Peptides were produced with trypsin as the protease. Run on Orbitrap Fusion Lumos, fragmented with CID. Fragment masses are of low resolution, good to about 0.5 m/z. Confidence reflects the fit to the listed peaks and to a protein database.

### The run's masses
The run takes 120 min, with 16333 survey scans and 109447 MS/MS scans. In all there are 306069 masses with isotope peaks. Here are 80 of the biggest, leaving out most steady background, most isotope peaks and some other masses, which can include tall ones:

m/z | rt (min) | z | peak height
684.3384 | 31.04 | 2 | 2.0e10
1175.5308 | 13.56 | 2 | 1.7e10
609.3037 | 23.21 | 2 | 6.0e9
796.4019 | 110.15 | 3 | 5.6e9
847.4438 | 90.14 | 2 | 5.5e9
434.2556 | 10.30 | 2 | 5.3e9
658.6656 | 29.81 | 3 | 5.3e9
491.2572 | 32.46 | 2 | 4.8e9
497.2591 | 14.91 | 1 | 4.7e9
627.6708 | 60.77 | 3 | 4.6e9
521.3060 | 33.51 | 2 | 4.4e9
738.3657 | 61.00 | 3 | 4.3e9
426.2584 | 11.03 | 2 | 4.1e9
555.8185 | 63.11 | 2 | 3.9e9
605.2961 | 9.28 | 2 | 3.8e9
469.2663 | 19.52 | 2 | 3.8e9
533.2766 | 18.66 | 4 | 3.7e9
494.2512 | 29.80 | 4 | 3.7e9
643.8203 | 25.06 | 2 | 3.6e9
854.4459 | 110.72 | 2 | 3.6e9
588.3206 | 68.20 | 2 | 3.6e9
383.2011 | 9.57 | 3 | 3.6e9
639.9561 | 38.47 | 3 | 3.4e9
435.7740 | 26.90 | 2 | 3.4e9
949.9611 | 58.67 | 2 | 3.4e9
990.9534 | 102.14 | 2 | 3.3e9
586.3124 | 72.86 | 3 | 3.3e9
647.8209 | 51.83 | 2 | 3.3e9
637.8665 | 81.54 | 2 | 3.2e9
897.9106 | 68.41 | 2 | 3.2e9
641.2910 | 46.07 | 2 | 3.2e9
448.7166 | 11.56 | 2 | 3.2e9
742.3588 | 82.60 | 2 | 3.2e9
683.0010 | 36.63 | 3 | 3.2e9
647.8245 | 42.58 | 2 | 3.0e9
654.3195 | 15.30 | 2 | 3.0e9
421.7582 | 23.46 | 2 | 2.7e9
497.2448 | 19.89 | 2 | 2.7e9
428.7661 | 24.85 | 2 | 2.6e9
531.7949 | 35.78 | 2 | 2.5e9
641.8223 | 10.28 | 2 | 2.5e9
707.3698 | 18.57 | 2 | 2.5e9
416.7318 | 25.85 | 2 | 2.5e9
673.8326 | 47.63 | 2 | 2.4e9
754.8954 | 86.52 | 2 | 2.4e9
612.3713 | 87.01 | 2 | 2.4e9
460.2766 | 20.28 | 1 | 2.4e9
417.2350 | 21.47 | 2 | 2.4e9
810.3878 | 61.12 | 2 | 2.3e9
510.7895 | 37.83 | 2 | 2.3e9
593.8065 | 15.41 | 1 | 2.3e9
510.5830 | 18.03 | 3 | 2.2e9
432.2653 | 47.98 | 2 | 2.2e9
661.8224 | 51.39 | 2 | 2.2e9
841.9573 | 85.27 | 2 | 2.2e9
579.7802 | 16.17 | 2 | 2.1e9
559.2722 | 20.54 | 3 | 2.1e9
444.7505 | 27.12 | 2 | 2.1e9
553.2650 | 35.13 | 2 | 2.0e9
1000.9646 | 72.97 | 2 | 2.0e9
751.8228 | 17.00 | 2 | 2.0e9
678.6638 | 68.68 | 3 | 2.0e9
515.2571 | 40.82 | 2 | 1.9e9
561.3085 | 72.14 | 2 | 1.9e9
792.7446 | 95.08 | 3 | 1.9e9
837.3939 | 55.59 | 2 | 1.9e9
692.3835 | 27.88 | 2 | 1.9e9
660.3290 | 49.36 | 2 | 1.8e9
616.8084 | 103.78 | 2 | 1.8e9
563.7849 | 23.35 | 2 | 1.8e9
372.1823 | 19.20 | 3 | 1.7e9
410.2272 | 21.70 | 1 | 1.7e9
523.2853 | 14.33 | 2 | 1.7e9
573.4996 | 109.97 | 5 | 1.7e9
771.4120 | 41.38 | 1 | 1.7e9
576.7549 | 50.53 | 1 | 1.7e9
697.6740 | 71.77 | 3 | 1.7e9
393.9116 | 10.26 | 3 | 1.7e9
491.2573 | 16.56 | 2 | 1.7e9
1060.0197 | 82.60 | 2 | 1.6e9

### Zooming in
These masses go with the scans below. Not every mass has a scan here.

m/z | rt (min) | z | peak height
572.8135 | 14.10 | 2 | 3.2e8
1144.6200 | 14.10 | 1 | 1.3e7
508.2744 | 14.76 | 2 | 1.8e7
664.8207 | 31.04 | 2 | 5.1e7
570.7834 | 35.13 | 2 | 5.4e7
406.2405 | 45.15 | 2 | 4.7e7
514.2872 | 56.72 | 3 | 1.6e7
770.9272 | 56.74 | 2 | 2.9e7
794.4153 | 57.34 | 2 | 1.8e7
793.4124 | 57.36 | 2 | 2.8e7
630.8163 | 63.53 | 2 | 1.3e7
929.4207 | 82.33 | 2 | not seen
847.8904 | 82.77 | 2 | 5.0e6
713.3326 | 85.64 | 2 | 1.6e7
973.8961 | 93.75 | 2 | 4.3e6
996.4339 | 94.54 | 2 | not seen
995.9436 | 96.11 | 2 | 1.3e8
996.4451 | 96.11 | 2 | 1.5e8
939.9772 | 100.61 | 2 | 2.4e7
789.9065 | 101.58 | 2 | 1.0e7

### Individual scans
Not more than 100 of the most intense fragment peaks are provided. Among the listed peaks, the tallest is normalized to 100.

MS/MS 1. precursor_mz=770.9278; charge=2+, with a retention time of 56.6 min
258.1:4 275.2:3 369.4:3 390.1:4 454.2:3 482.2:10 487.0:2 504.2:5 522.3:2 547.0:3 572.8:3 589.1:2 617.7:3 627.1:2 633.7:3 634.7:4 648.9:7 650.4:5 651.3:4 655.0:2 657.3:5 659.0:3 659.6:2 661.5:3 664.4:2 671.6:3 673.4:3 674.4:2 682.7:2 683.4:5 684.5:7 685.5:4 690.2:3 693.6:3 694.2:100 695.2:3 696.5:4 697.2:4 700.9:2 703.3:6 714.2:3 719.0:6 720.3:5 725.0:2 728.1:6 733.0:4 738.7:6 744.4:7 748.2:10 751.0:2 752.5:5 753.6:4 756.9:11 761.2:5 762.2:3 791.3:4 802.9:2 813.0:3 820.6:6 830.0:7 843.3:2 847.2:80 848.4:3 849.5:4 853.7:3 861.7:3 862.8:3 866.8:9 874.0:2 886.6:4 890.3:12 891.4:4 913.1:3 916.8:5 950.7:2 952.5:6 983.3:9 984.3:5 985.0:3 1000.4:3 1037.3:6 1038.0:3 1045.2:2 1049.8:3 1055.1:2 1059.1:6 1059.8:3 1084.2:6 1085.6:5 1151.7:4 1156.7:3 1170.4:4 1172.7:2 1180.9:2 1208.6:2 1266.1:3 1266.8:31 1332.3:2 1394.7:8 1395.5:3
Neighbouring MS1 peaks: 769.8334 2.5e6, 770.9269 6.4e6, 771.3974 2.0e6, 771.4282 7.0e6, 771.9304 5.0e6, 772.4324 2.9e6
Peak annotations:
- y3+, 390.1
- y4+, 504.2
- y7+, 847.2
- b4+, 482.2
- b6+, 694.2
- b7+, 791.3
- b8+, 890.3
- b9+, 1037.3
- b11+, 1266.8
- a4+, 454.2
- b6+ isotope, 695.2
- y7+ isotope, 848.4
- b8+ isotope, 891.4
Plausible peptides: {"RVILPDPVFNDQK": 0.99}

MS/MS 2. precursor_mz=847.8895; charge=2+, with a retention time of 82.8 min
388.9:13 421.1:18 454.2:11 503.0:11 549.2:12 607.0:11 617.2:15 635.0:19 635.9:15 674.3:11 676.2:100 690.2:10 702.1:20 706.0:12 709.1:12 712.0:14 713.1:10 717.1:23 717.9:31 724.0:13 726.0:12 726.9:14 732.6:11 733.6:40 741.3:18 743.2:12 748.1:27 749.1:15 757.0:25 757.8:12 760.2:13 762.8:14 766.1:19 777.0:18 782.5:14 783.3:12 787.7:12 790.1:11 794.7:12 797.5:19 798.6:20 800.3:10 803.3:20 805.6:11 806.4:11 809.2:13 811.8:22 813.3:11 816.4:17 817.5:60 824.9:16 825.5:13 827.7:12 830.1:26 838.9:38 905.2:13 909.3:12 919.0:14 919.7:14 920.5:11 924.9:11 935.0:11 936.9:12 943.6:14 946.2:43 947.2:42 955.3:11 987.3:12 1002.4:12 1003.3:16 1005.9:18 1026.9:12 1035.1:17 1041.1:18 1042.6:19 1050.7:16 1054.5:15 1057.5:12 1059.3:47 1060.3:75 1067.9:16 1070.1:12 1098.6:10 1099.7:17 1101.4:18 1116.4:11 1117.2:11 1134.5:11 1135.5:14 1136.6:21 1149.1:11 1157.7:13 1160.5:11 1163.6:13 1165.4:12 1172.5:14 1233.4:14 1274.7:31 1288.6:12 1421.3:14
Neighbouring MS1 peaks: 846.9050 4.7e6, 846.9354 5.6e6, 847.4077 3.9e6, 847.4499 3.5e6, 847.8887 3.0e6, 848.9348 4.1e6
Peak annotations:
- y7+, 946.2
- y8+, 1059.3
- y9+, 1172.5
- b5+, 635.0
- b6+, 748.1
- b3-H2O+ or y3+, 388.9
- b6+ isotope, 749.1
Plausible peptides: {"YENDIIC[+125.0477]SEIDVR via the M+1 peak": 0.35}

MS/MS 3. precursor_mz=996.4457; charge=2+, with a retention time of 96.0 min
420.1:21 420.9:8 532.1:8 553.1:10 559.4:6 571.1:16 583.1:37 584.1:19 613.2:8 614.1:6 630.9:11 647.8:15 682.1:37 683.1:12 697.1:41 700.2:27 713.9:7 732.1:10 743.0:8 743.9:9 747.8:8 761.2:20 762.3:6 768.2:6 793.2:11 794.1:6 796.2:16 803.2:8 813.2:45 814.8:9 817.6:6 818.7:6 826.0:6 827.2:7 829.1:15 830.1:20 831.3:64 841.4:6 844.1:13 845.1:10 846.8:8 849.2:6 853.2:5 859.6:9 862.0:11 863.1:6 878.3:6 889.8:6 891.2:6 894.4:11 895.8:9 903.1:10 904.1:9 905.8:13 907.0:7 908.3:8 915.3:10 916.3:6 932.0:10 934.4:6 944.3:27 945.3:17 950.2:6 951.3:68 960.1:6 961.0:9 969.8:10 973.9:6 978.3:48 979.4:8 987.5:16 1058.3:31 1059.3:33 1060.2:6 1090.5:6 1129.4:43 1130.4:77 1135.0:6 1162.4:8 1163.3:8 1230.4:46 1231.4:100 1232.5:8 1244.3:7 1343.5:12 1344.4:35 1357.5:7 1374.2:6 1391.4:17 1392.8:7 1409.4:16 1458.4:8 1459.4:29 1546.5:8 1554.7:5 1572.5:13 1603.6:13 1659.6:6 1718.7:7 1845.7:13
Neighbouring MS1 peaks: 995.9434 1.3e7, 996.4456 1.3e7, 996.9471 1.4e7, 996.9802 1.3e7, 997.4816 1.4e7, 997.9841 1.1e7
Peak annotations:
- y3+, 420.1
- y4+, 583.1
- y5+, 682.1
- y7+, 944.3
- y8+, 1059.3
- y9+, 1130.4
- y10+, 1231.4
- y11+, 1344.4
- y12+, 1459.4
- y13+, 1546.5
- y14+, 1603.6
- y15+, 1718.7
- b7+, 761.2
- b11+, 1163.3
- b13+, 1409.4
- b14+, 1572.5
- b15+, 1659.6
- b16+, 1845.7
- y14-H2O++, 793.2
- y16-H2O++, 894.4
- b8-H2O+, 844.1
- b13-H2O+, 1391.4
- parent-H2O++, 987.5
- y5+ isotope, 683.1
- b7+ isotope, 762.3
- y7+ isotope, 945.3
- y8+ isotope, 1060.2
- y10+ isotope, 1232.5
Plausible peptides: {"WSDGSDLTAN[+0.9840]DFVYSWK": 0.85, "WSDGSDLTANDFVYSWK via the M+1 peak": 0.05}
The extra dalton could be deamidation or an isotope peak.

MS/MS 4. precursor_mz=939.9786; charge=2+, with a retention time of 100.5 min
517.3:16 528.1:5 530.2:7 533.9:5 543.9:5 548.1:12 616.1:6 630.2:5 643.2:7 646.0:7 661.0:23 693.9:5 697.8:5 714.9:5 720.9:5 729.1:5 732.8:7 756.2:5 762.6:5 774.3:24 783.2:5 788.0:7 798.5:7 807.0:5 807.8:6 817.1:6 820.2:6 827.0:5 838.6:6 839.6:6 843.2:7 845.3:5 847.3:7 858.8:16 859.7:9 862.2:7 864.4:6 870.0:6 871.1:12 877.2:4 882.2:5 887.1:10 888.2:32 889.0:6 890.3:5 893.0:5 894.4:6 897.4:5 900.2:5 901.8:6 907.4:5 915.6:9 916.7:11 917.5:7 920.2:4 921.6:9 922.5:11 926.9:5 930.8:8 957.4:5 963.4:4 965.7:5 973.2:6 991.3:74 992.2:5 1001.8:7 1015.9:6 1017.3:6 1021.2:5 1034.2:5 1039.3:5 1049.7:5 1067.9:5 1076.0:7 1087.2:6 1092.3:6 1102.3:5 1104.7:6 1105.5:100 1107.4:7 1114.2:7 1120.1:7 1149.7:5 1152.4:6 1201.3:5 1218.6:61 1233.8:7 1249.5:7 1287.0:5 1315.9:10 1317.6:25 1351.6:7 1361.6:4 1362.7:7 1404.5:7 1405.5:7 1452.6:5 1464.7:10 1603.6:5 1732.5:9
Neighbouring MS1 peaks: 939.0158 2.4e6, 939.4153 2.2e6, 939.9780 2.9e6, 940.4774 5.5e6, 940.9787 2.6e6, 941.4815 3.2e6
Peak annotations:
- y4+, 517.3
- y7+, 894.4
- y8+, 991.3
- y9+, 1105.5
- y10+, 1218.6
- y11+, 1317.6
- y12+, 1464.7
- b6+, 661.0
- b7+, 774.3
- b8+, 888.2
- b12+, 1362.7
- b14+, 1603.6
- b15+, 1732.5
- b6-H2O+, 643.2
- b8-NH3+, 871.1
- parent-H2O++, 930.8
- b8+ isotope, 889.0
- y8+ isotope, 992.2
Plausible peptides: {"IDGQ[+0.9840]FVINPTFEQLEK": 0.95}

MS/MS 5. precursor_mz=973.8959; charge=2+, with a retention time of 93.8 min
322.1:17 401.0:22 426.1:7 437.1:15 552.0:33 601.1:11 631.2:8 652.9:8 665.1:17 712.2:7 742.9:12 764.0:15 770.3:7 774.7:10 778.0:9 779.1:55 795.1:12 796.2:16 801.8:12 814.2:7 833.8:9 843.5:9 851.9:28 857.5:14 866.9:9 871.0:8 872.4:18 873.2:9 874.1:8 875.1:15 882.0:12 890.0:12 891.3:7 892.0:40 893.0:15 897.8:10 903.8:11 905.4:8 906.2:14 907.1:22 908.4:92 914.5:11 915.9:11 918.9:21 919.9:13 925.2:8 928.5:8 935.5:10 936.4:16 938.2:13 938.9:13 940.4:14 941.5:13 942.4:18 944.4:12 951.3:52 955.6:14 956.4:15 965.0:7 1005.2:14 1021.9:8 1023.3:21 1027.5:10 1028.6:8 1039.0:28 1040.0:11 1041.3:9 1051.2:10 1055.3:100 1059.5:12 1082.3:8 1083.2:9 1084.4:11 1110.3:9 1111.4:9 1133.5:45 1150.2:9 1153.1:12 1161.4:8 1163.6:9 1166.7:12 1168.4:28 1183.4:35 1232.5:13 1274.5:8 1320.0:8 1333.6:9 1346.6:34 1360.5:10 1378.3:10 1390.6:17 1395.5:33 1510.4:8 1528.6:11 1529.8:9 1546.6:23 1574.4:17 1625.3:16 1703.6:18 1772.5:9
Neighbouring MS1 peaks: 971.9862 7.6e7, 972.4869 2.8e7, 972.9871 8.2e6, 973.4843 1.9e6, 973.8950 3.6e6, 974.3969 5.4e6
Peak annotations:
- y2+, 322.1
- y3+, 437.1
- y4+, 552.0
- y5+, 665.1
- y6+, 779.1
- y7+, 908.4
- y8+, 1055.3
- y9+, 1183.4
- y10+, 1346.6
- y11+, 1574.4
- y12+, 1703.6
- b4+, 601.1
- b5+, 764.0
- b6+, 892.0
- b7+, 1039.0
- b8+, 1168.4
- b10+, 1395.5
- b11+, 1510.4
- b12+, 1625.3
- b13+, 1772.5
- y7-NH3+, 891.3
- b6-NH3+, 875.1
- b8-H2O+, 1150.2
- b10-NH3+, 1378.3
- parent-H2O++, 965.0
- b6+ isotope, 893.0
- b7+ isotope, 1040.0
Plausible peptides: {"DQEC[+125.0477]YQFENLDDFR": 0.99}

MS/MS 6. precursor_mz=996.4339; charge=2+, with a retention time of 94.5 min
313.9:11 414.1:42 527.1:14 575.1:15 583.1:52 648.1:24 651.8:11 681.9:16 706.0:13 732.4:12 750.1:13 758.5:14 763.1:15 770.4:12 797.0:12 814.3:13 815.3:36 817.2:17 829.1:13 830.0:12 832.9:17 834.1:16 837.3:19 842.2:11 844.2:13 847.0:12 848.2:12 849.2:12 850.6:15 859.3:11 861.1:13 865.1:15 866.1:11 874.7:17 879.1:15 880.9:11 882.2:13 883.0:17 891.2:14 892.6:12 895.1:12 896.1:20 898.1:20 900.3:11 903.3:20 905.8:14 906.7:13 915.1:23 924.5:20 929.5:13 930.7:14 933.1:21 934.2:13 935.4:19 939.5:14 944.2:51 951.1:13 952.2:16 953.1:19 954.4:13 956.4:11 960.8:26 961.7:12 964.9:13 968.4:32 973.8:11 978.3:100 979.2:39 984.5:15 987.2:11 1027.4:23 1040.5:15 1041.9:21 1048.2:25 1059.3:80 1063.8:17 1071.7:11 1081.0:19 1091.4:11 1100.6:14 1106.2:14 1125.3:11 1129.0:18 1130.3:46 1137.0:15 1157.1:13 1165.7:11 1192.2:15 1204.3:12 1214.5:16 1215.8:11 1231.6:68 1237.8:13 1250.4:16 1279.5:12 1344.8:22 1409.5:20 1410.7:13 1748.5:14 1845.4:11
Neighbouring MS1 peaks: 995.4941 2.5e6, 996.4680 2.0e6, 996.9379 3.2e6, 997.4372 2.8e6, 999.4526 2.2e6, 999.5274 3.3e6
Same precursor as scan 3. The peaks in common include scan 3's b13+, b16+, y4+, y7+, y8+, y9+ and y10+.
Peak annotations:
- y4+, 583.1
- y6+, 829.1
- y7+, 944.2
- y8+, 1059.3
- y9+, 1130.3
- y10+, 1231.6
- y16++, 903.3
- b6+, 648.1
- b9+, 933.1
- b10+, 1048.2
- b13+, 1409.5
- b16+, 1845.4
- b8-H2O+, 844.2
- parent-H2O++, 987.2
- b9+ isotope, 934.2
- b13+ isotope, 1410.7
Plausible peptides: {"WSDGSDLTAN[+0.9840]DFVYSWK": 0.99}

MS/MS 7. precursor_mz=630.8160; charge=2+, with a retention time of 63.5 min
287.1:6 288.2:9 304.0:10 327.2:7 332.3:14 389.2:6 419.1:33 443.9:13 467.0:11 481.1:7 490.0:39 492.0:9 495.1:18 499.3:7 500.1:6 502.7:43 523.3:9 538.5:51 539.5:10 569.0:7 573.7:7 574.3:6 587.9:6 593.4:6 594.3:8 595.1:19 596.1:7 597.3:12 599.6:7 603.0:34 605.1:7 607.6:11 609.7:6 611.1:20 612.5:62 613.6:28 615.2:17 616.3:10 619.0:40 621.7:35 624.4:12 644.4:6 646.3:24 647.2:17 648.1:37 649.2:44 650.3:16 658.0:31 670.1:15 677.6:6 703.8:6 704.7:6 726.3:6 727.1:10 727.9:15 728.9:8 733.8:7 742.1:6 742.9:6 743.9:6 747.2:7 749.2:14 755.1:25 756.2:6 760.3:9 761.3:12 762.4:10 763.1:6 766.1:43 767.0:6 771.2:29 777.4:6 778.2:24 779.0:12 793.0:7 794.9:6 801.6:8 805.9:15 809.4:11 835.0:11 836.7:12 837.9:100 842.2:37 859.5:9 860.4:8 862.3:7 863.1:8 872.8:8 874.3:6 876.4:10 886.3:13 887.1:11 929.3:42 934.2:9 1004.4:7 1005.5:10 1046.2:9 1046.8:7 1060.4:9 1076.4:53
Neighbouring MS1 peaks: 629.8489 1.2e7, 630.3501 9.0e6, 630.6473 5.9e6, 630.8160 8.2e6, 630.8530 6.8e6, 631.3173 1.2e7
Peak annotations:
- y3+, 419.1
- y4+, 490.0
- y5+, 603.0
- y6+, 766.1
- y7+, 929.3
- y8+, 1076.4
- y8++, 538.5
- y9++, 595.1
- b4+, 495.1
- b5+, 658.0
- b6+, 771.2
- b7+, 842.2
- a4+, 467.0
- y2+ or a3+, 304.0
- parent-H2O++, 621.7
- y6+ isotope, 767.0
Plausible peptides: {"AIFYYIADER": 0.99}

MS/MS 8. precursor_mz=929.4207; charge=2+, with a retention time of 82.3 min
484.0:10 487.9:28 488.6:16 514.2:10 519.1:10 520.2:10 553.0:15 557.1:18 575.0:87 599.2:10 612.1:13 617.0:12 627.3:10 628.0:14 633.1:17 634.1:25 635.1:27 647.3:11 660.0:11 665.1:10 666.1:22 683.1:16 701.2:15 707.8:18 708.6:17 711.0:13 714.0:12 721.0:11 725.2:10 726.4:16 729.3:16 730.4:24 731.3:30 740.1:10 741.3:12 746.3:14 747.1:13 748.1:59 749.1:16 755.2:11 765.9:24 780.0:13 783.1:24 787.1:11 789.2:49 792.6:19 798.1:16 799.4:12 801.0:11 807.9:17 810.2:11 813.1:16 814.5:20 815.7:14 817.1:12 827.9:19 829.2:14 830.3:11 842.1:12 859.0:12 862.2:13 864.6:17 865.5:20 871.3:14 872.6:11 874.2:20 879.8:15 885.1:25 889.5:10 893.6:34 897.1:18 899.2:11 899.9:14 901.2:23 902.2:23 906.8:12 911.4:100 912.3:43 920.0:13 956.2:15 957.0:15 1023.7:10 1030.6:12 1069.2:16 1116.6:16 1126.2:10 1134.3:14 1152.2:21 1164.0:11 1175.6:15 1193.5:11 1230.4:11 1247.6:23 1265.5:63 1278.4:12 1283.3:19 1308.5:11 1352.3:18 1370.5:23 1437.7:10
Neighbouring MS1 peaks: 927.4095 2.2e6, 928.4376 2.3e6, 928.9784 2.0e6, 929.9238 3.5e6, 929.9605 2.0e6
Peak annotations:
- y4+, 487.9
- y5+, 575.0
- y7+, 789.2
- y10+, 1193.5
- y11+, 1308.5
- b6+, 665.1
- b7+, 827.9
- b8+, 956.2
- b9+, 1069.2
- b11+, 1283.3
- b10-H2O+, 1152.2
- b11-H2O+, 1265.5
- b12-H2O+, 1352.3
Plausible peptides: {"N[+0.9840]GTFEDYQLTISPDEK": 0.98}

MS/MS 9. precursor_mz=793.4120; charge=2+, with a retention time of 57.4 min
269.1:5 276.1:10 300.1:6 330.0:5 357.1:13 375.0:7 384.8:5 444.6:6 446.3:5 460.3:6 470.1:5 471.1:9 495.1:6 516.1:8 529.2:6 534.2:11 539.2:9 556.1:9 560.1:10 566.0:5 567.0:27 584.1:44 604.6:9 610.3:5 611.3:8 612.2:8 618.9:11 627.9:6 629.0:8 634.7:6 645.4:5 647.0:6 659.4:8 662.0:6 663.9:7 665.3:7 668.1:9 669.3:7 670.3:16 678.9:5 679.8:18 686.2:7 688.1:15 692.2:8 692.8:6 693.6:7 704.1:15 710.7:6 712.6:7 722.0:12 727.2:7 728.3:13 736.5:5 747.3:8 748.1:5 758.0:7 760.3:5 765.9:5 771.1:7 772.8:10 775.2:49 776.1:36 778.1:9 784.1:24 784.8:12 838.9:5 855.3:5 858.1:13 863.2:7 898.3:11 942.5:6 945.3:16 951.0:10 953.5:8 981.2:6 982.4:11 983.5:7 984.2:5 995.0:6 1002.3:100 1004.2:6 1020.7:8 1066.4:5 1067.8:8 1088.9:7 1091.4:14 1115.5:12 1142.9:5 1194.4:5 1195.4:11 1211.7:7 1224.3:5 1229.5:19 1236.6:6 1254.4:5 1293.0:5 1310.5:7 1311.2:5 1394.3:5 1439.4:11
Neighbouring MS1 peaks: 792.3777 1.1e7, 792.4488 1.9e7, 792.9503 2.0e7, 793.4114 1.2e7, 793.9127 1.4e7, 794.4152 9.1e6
Peak annotations:
- y2+, 276.1
- y3+, 375.0
- y4+, 446.3
- y5+, 560.1
- y6+, 688.1
- y8+, 858.1
- y9+, 945.3
- y10+, 1002.3
- y11+, 1115.5
- y12+, 1229.5
- y13++, 679.8
- b4+, 471.1
- b5+, 584.1
- b7+, 728.3
- b9+, 898.3
- b13+, 1310.5
- b14+, 1439.4
- b5-NH3+, 567.0
- b12-NH3+, 1194.4
- a5+, 556.1
- b3+ or y3-H2O+, 357.1
- parent-H2O++, 784.1
Plausible peptides: {"NLENIGSGLQNAVEK": 0.99}

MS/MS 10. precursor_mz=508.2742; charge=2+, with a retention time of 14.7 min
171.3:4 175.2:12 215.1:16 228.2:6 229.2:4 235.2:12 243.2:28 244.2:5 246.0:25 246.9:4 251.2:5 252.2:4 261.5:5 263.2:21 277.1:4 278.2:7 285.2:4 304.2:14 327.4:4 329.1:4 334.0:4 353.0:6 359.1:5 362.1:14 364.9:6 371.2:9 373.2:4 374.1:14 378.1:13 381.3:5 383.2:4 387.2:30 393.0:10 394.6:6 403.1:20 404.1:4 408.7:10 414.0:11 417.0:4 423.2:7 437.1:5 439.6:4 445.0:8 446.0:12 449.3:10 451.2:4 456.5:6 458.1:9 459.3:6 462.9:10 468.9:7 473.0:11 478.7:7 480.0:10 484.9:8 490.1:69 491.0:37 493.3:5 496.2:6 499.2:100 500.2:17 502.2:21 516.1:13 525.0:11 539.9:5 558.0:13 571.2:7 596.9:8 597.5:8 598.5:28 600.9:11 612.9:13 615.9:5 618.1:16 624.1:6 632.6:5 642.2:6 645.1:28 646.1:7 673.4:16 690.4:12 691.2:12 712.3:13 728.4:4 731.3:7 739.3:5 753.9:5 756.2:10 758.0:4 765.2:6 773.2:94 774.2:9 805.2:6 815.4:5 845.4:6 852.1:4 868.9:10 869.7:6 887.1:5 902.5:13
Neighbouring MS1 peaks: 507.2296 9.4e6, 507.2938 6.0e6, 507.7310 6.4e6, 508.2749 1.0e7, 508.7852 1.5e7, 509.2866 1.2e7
Peak annotations:
- y1+, 175.2
- y2+, 304.2
- y3+, 403.1
- y4+, 516.1
- y5+, 645.1
- y6+, 773.2
- y6++, 387.2
- y7+, 902.5
- b2+, 243.2
- b3+, 371.2
- b6+, 712.3
- b3-H2O+, 353.0
- a2+, 215.1
- parent-H2O++, 499.2
- y3+ isotope, 404.1
- y5+ isotope, 646.1
- y6+ isotope, 774.2
Plausible peptides: {"IEQELVER": 0.99}

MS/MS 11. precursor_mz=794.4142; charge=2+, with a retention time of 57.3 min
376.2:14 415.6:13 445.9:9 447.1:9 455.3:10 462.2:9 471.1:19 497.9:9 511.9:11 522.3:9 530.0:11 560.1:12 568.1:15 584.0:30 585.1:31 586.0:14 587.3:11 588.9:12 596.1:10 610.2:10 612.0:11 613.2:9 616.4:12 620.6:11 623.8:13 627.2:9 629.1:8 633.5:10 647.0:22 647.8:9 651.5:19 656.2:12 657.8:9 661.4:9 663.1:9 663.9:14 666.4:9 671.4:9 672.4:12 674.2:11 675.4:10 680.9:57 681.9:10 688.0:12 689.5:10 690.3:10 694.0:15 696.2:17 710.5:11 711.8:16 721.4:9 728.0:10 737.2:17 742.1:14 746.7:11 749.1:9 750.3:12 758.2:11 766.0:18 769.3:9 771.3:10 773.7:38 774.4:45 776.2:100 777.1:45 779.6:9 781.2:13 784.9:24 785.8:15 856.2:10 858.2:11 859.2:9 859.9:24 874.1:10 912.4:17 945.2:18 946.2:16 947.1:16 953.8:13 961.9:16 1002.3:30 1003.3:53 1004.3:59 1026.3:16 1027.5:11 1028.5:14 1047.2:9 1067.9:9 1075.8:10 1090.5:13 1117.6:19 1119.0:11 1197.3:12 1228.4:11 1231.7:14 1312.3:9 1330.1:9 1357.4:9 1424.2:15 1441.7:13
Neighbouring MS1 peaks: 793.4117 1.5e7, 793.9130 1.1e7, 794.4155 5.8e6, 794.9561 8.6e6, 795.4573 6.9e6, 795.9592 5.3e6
Peak annotations:
- y4+, 445.9
- y5+, 560.1
- y6+, 688.0
- y8+, 858.2
- y9+, 945.2
- y10+, 1002.3
- b4+, 471.1
- b5+, 584.0
- b7+, 728.0
- b10+, 1026.3
- b10+ isotope, 1027.5
Plausible peptides: {"NLENIGSGLQNAVEK via the M+2 peak": 0.30}

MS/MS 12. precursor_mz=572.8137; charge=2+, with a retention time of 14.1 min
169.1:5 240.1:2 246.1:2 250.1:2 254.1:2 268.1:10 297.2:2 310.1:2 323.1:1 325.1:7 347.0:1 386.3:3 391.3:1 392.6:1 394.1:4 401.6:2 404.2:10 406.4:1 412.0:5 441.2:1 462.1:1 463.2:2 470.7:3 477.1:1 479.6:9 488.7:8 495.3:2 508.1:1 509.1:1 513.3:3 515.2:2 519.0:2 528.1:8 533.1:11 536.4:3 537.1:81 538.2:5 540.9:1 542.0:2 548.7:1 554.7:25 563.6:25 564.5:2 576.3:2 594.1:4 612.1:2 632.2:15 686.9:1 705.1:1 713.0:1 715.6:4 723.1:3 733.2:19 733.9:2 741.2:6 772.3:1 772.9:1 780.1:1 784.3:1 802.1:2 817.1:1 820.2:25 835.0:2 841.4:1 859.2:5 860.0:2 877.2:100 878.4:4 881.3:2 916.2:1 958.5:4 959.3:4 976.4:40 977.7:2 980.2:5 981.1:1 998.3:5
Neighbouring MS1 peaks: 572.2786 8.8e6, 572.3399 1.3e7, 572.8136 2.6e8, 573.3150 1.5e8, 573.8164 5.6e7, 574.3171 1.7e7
Peak annotations:
- y4+, 404.2
- y5+, 533.1
- y6+, 632.2
- y7+, 733.2
- y8+, 820.2
- y9+, 877.2
- y10+, 976.4
- y10++, 488.7
- y11++, 537.1
- b2+, 169.1
- b3+, 268.1
- b4+, 325.1
- b5+, 412.0
- b6+, 513.3
- b7+, 612.1
- b8+, 741.2
- b11+, 998.3
- y5-H2O+, 515.2
- y9-H2O+, 859.2
- y10-H2O+, 958.5
- y10-NH3+, 959.3
- y10-H2O++, 479.6
- b5-H2O+, 394.1
- b6-H2O+, 495.3
- b7-H2O+, 594.1
- b8-H2O+, 723.1
- b10-H2O+, 881.3
- b11-H2O+, 980.2
- parent-H2O++, 563.6
- y9+ isotope, 878.4
- b11-H2O+ isotope, 981.1
Plausible peptides: {"APVGSTVEGTVK": 0.99}

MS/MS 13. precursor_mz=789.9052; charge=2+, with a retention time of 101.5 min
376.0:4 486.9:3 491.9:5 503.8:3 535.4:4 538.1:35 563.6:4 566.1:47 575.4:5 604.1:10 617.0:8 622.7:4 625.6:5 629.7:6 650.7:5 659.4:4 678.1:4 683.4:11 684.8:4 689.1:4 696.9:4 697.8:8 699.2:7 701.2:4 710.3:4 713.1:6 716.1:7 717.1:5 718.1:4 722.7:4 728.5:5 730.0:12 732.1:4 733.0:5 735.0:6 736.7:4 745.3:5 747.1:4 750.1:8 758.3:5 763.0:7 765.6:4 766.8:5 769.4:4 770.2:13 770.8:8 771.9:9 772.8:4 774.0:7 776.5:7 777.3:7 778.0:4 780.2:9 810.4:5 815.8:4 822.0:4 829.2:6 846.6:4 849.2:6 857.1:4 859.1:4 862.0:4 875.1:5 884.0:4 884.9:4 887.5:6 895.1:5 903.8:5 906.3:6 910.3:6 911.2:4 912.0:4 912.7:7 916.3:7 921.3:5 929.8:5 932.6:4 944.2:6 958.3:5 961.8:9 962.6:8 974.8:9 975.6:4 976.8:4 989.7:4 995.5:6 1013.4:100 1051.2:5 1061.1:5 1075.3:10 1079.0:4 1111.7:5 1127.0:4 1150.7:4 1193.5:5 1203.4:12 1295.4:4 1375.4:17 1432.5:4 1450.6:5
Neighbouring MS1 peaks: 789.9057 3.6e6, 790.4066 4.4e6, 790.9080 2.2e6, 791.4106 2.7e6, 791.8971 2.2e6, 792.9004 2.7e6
Peak annotations:
- y4+, 376.0
- y6+, 617.0
- y7+, 730.0
- y8+, 916.3
- y9+, 1013.4
- y11++, 604.1
- b5+, 566.1
- b7+, 849.2
- b9+, 1075.3
- b10+, 1203.4
- b12+, 1375.4
- b13+, 1432.5
- y13-NH3+, 1450.6
- b8-H2O+, 944.2
- b9++ or a5+, 538.1
Plausible peptides: {"[-17.0265]-QIFGHPWLLQGDGK": 0.99}

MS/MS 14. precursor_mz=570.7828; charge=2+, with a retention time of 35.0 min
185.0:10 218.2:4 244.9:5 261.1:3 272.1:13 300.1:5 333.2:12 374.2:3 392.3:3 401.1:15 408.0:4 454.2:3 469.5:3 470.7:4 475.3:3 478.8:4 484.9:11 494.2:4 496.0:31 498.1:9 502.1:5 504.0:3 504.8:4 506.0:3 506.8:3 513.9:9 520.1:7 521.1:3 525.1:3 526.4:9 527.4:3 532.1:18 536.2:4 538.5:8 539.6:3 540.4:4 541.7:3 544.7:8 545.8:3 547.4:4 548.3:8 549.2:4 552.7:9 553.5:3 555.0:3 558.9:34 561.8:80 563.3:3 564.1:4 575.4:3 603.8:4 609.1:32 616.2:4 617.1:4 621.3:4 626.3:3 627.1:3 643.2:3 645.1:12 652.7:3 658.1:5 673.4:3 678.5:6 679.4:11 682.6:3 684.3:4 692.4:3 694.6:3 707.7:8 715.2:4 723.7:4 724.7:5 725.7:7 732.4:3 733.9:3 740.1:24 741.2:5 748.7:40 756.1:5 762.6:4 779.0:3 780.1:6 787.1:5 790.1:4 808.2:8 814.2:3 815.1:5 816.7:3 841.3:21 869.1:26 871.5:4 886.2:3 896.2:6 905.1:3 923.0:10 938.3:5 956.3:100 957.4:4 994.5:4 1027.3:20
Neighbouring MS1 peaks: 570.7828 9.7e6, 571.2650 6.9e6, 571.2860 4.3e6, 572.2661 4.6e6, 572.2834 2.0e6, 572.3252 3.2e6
Peak annotations:
- y3+, 333.2
- y4+, 496.0
- y5+, 609.1
- y6+, 740.1
- y7+, 841.3
- y8+, 956.3
- y9+, 1027.3
- b2+, 185.0
- b3+, 300.1
- b4+, 401.1
- b5+, 532.1
- b6+, 645.1
- b7+, 808.2
- y8-H2O+, 938.3
- b6-H2O+, 627.1
- a3+, 272.1
- b5-H2O+ or y9++, 513.9
- parent-H2O++, 561.8
- y6+ isotope, 741.2
- y8+ isotope, 957.4
Plausible peptides: {"IADTMLYDAK": 0.99}

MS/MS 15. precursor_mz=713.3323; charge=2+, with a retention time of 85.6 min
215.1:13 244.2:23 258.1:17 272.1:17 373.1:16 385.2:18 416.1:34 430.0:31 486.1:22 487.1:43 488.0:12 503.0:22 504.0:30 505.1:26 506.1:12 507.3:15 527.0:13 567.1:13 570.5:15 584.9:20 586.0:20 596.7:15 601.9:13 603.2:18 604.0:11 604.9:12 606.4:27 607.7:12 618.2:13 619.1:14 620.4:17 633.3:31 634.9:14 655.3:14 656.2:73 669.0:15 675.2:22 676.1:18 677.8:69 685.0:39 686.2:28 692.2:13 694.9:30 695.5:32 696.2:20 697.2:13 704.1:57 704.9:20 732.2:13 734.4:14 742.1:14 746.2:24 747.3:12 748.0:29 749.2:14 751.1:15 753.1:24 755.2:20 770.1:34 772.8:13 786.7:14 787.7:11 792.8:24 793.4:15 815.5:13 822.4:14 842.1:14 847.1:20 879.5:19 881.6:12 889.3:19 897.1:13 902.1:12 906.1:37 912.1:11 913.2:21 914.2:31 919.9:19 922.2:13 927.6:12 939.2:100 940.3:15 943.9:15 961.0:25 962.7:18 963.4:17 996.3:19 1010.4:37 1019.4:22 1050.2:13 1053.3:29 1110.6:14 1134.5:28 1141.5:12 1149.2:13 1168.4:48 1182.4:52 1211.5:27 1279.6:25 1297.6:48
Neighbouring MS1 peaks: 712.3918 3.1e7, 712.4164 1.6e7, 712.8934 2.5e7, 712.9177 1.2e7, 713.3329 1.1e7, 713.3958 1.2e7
Peak annotations:
- y3+, 430.0
- y5+, 656.2
- y6+, 842.1
- y7+, 939.2
- y8+, 1053.3
- y9+, 1168.4
- y10++, 677.8
- b2+, 258.1
- b3+, 373.1
- b4+, 487.1
- b6+, 770.1
- b8+, 996.3
- b9+, 1182.4
- b10+, 1279.6
- b5-NH3+, 567.1
- b6-NH3+, 753.1
- parent-H2O++, 704.1
- b4+ isotope, 488.0
- y7+ isotope, 940.3
Plausible peptides: {"AWDNPWPEWPK": 0.99}

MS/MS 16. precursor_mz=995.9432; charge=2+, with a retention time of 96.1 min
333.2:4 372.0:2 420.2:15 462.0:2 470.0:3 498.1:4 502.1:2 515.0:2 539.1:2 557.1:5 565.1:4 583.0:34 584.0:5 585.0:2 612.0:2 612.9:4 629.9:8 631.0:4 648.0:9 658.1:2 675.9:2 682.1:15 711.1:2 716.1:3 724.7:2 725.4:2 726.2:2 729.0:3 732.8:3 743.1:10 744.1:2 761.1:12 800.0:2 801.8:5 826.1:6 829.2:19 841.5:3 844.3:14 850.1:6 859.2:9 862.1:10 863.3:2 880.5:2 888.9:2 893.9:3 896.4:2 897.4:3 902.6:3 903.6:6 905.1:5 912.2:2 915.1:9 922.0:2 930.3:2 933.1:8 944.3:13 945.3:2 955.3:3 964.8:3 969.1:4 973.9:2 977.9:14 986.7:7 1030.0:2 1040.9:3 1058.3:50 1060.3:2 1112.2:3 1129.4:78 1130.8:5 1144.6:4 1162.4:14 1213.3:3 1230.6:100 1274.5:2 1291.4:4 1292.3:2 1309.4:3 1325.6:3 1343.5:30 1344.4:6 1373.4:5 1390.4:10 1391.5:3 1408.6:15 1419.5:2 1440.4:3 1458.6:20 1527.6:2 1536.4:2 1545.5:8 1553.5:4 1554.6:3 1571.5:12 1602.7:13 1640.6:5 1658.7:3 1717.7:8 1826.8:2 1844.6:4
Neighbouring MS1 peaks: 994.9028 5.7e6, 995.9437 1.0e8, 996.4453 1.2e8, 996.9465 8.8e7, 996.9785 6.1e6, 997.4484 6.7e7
Compared with scan 6, this peptide measures about 0.98 Da lighter. Recurring here: scan 6's b6+, b9+, y4+, y6+ and y7+.
Peak annotations:
- y2+, 333.2
- y3+, 420.2
- y4+, 583.0
- y5+, 682.1
- y6+, 829.2
- y7+, 944.3
- y8+, 1058.3
- y9+, 1129.4
- y10+, 1230.6
- y11+, 1343.5
- y12+, 1458.6
- y13+, 1545.5
- y14+, 1602.7
- y14++, 801.8
- y15+, 1717.7
- y15++, 859.2
- b6+, 648.0
- b7+, 761.1
- b8+, 862.1
- b9+, 933.1
- b11+, 1162.4
- b12+, 1309.4
- b13+, 1408.6
- b14+, 1571.5
- b15+, 1658.7
- b16+, 1844.6
- y11-H2O+, 1325.6
- y12-H2O+, 1440.4
- y13-H2O+, 1527.6
- b5-H2O+, 515.0
- b6-H2O+, 629.9
- b7-H2O+, 743.1
- b8-H2O+, 844.3
- b9-H2O+, 915.1
- b12-H2O+, 1291.4
- b13-H2O+, 1390.4
- b14-H2O+, 1553.5
- b15-H2O+, 1640.6
- y4+ isotope, 584.0
- b6-H2O+ isotope, 631.0
- b7-H2O+ isotope, 744.1
- b8+ isotope, 863.3
- y7+ isotope, 945.3
- y11+ isotope, 1344.4
Plausible peptides: {"WSDGSDLTANDFVYSWK": 0.99}

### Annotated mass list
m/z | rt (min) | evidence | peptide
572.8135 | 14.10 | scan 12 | APVGSTVEGTVK
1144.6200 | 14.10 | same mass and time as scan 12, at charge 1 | APVGSTVEGTVK
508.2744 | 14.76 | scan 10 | IEQELVER
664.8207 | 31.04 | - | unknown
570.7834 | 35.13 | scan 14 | IADTMLYDAK
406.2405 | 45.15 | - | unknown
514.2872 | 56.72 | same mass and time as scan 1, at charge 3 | RVILPDPVFNDQK
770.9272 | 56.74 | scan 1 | RVILPDPVFNDQK
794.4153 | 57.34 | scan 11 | NLENIGSGLQNAVEK via the M+2 peak (only a guess)
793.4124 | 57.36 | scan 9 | NLENIGSGLQNAVEK
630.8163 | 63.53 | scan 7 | AIFYYIADER
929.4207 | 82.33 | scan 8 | N[+0.9840]GTFEDYQLTISPDEK
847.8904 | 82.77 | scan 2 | YENDIIC[+125.0477]SEIDVR via the M+1 peak (only a guess)
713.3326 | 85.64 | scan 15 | AWDNPWPEWPK
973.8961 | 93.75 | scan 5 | DQEC[+125.0477]YQFENLDDFR
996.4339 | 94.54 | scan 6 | WSDGSDLTAN[+0.9840]DFVYSWK
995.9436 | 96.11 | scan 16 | WSDGSDLTANDFVYSWK
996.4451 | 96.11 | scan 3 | WSDGSDLTAN[+0.9840]DFVYSWK
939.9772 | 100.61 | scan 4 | IDGQ[+0.9840]FVINPTFEQLEK
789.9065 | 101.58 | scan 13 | [-17.0265]-QIFGHPWLLQGDGK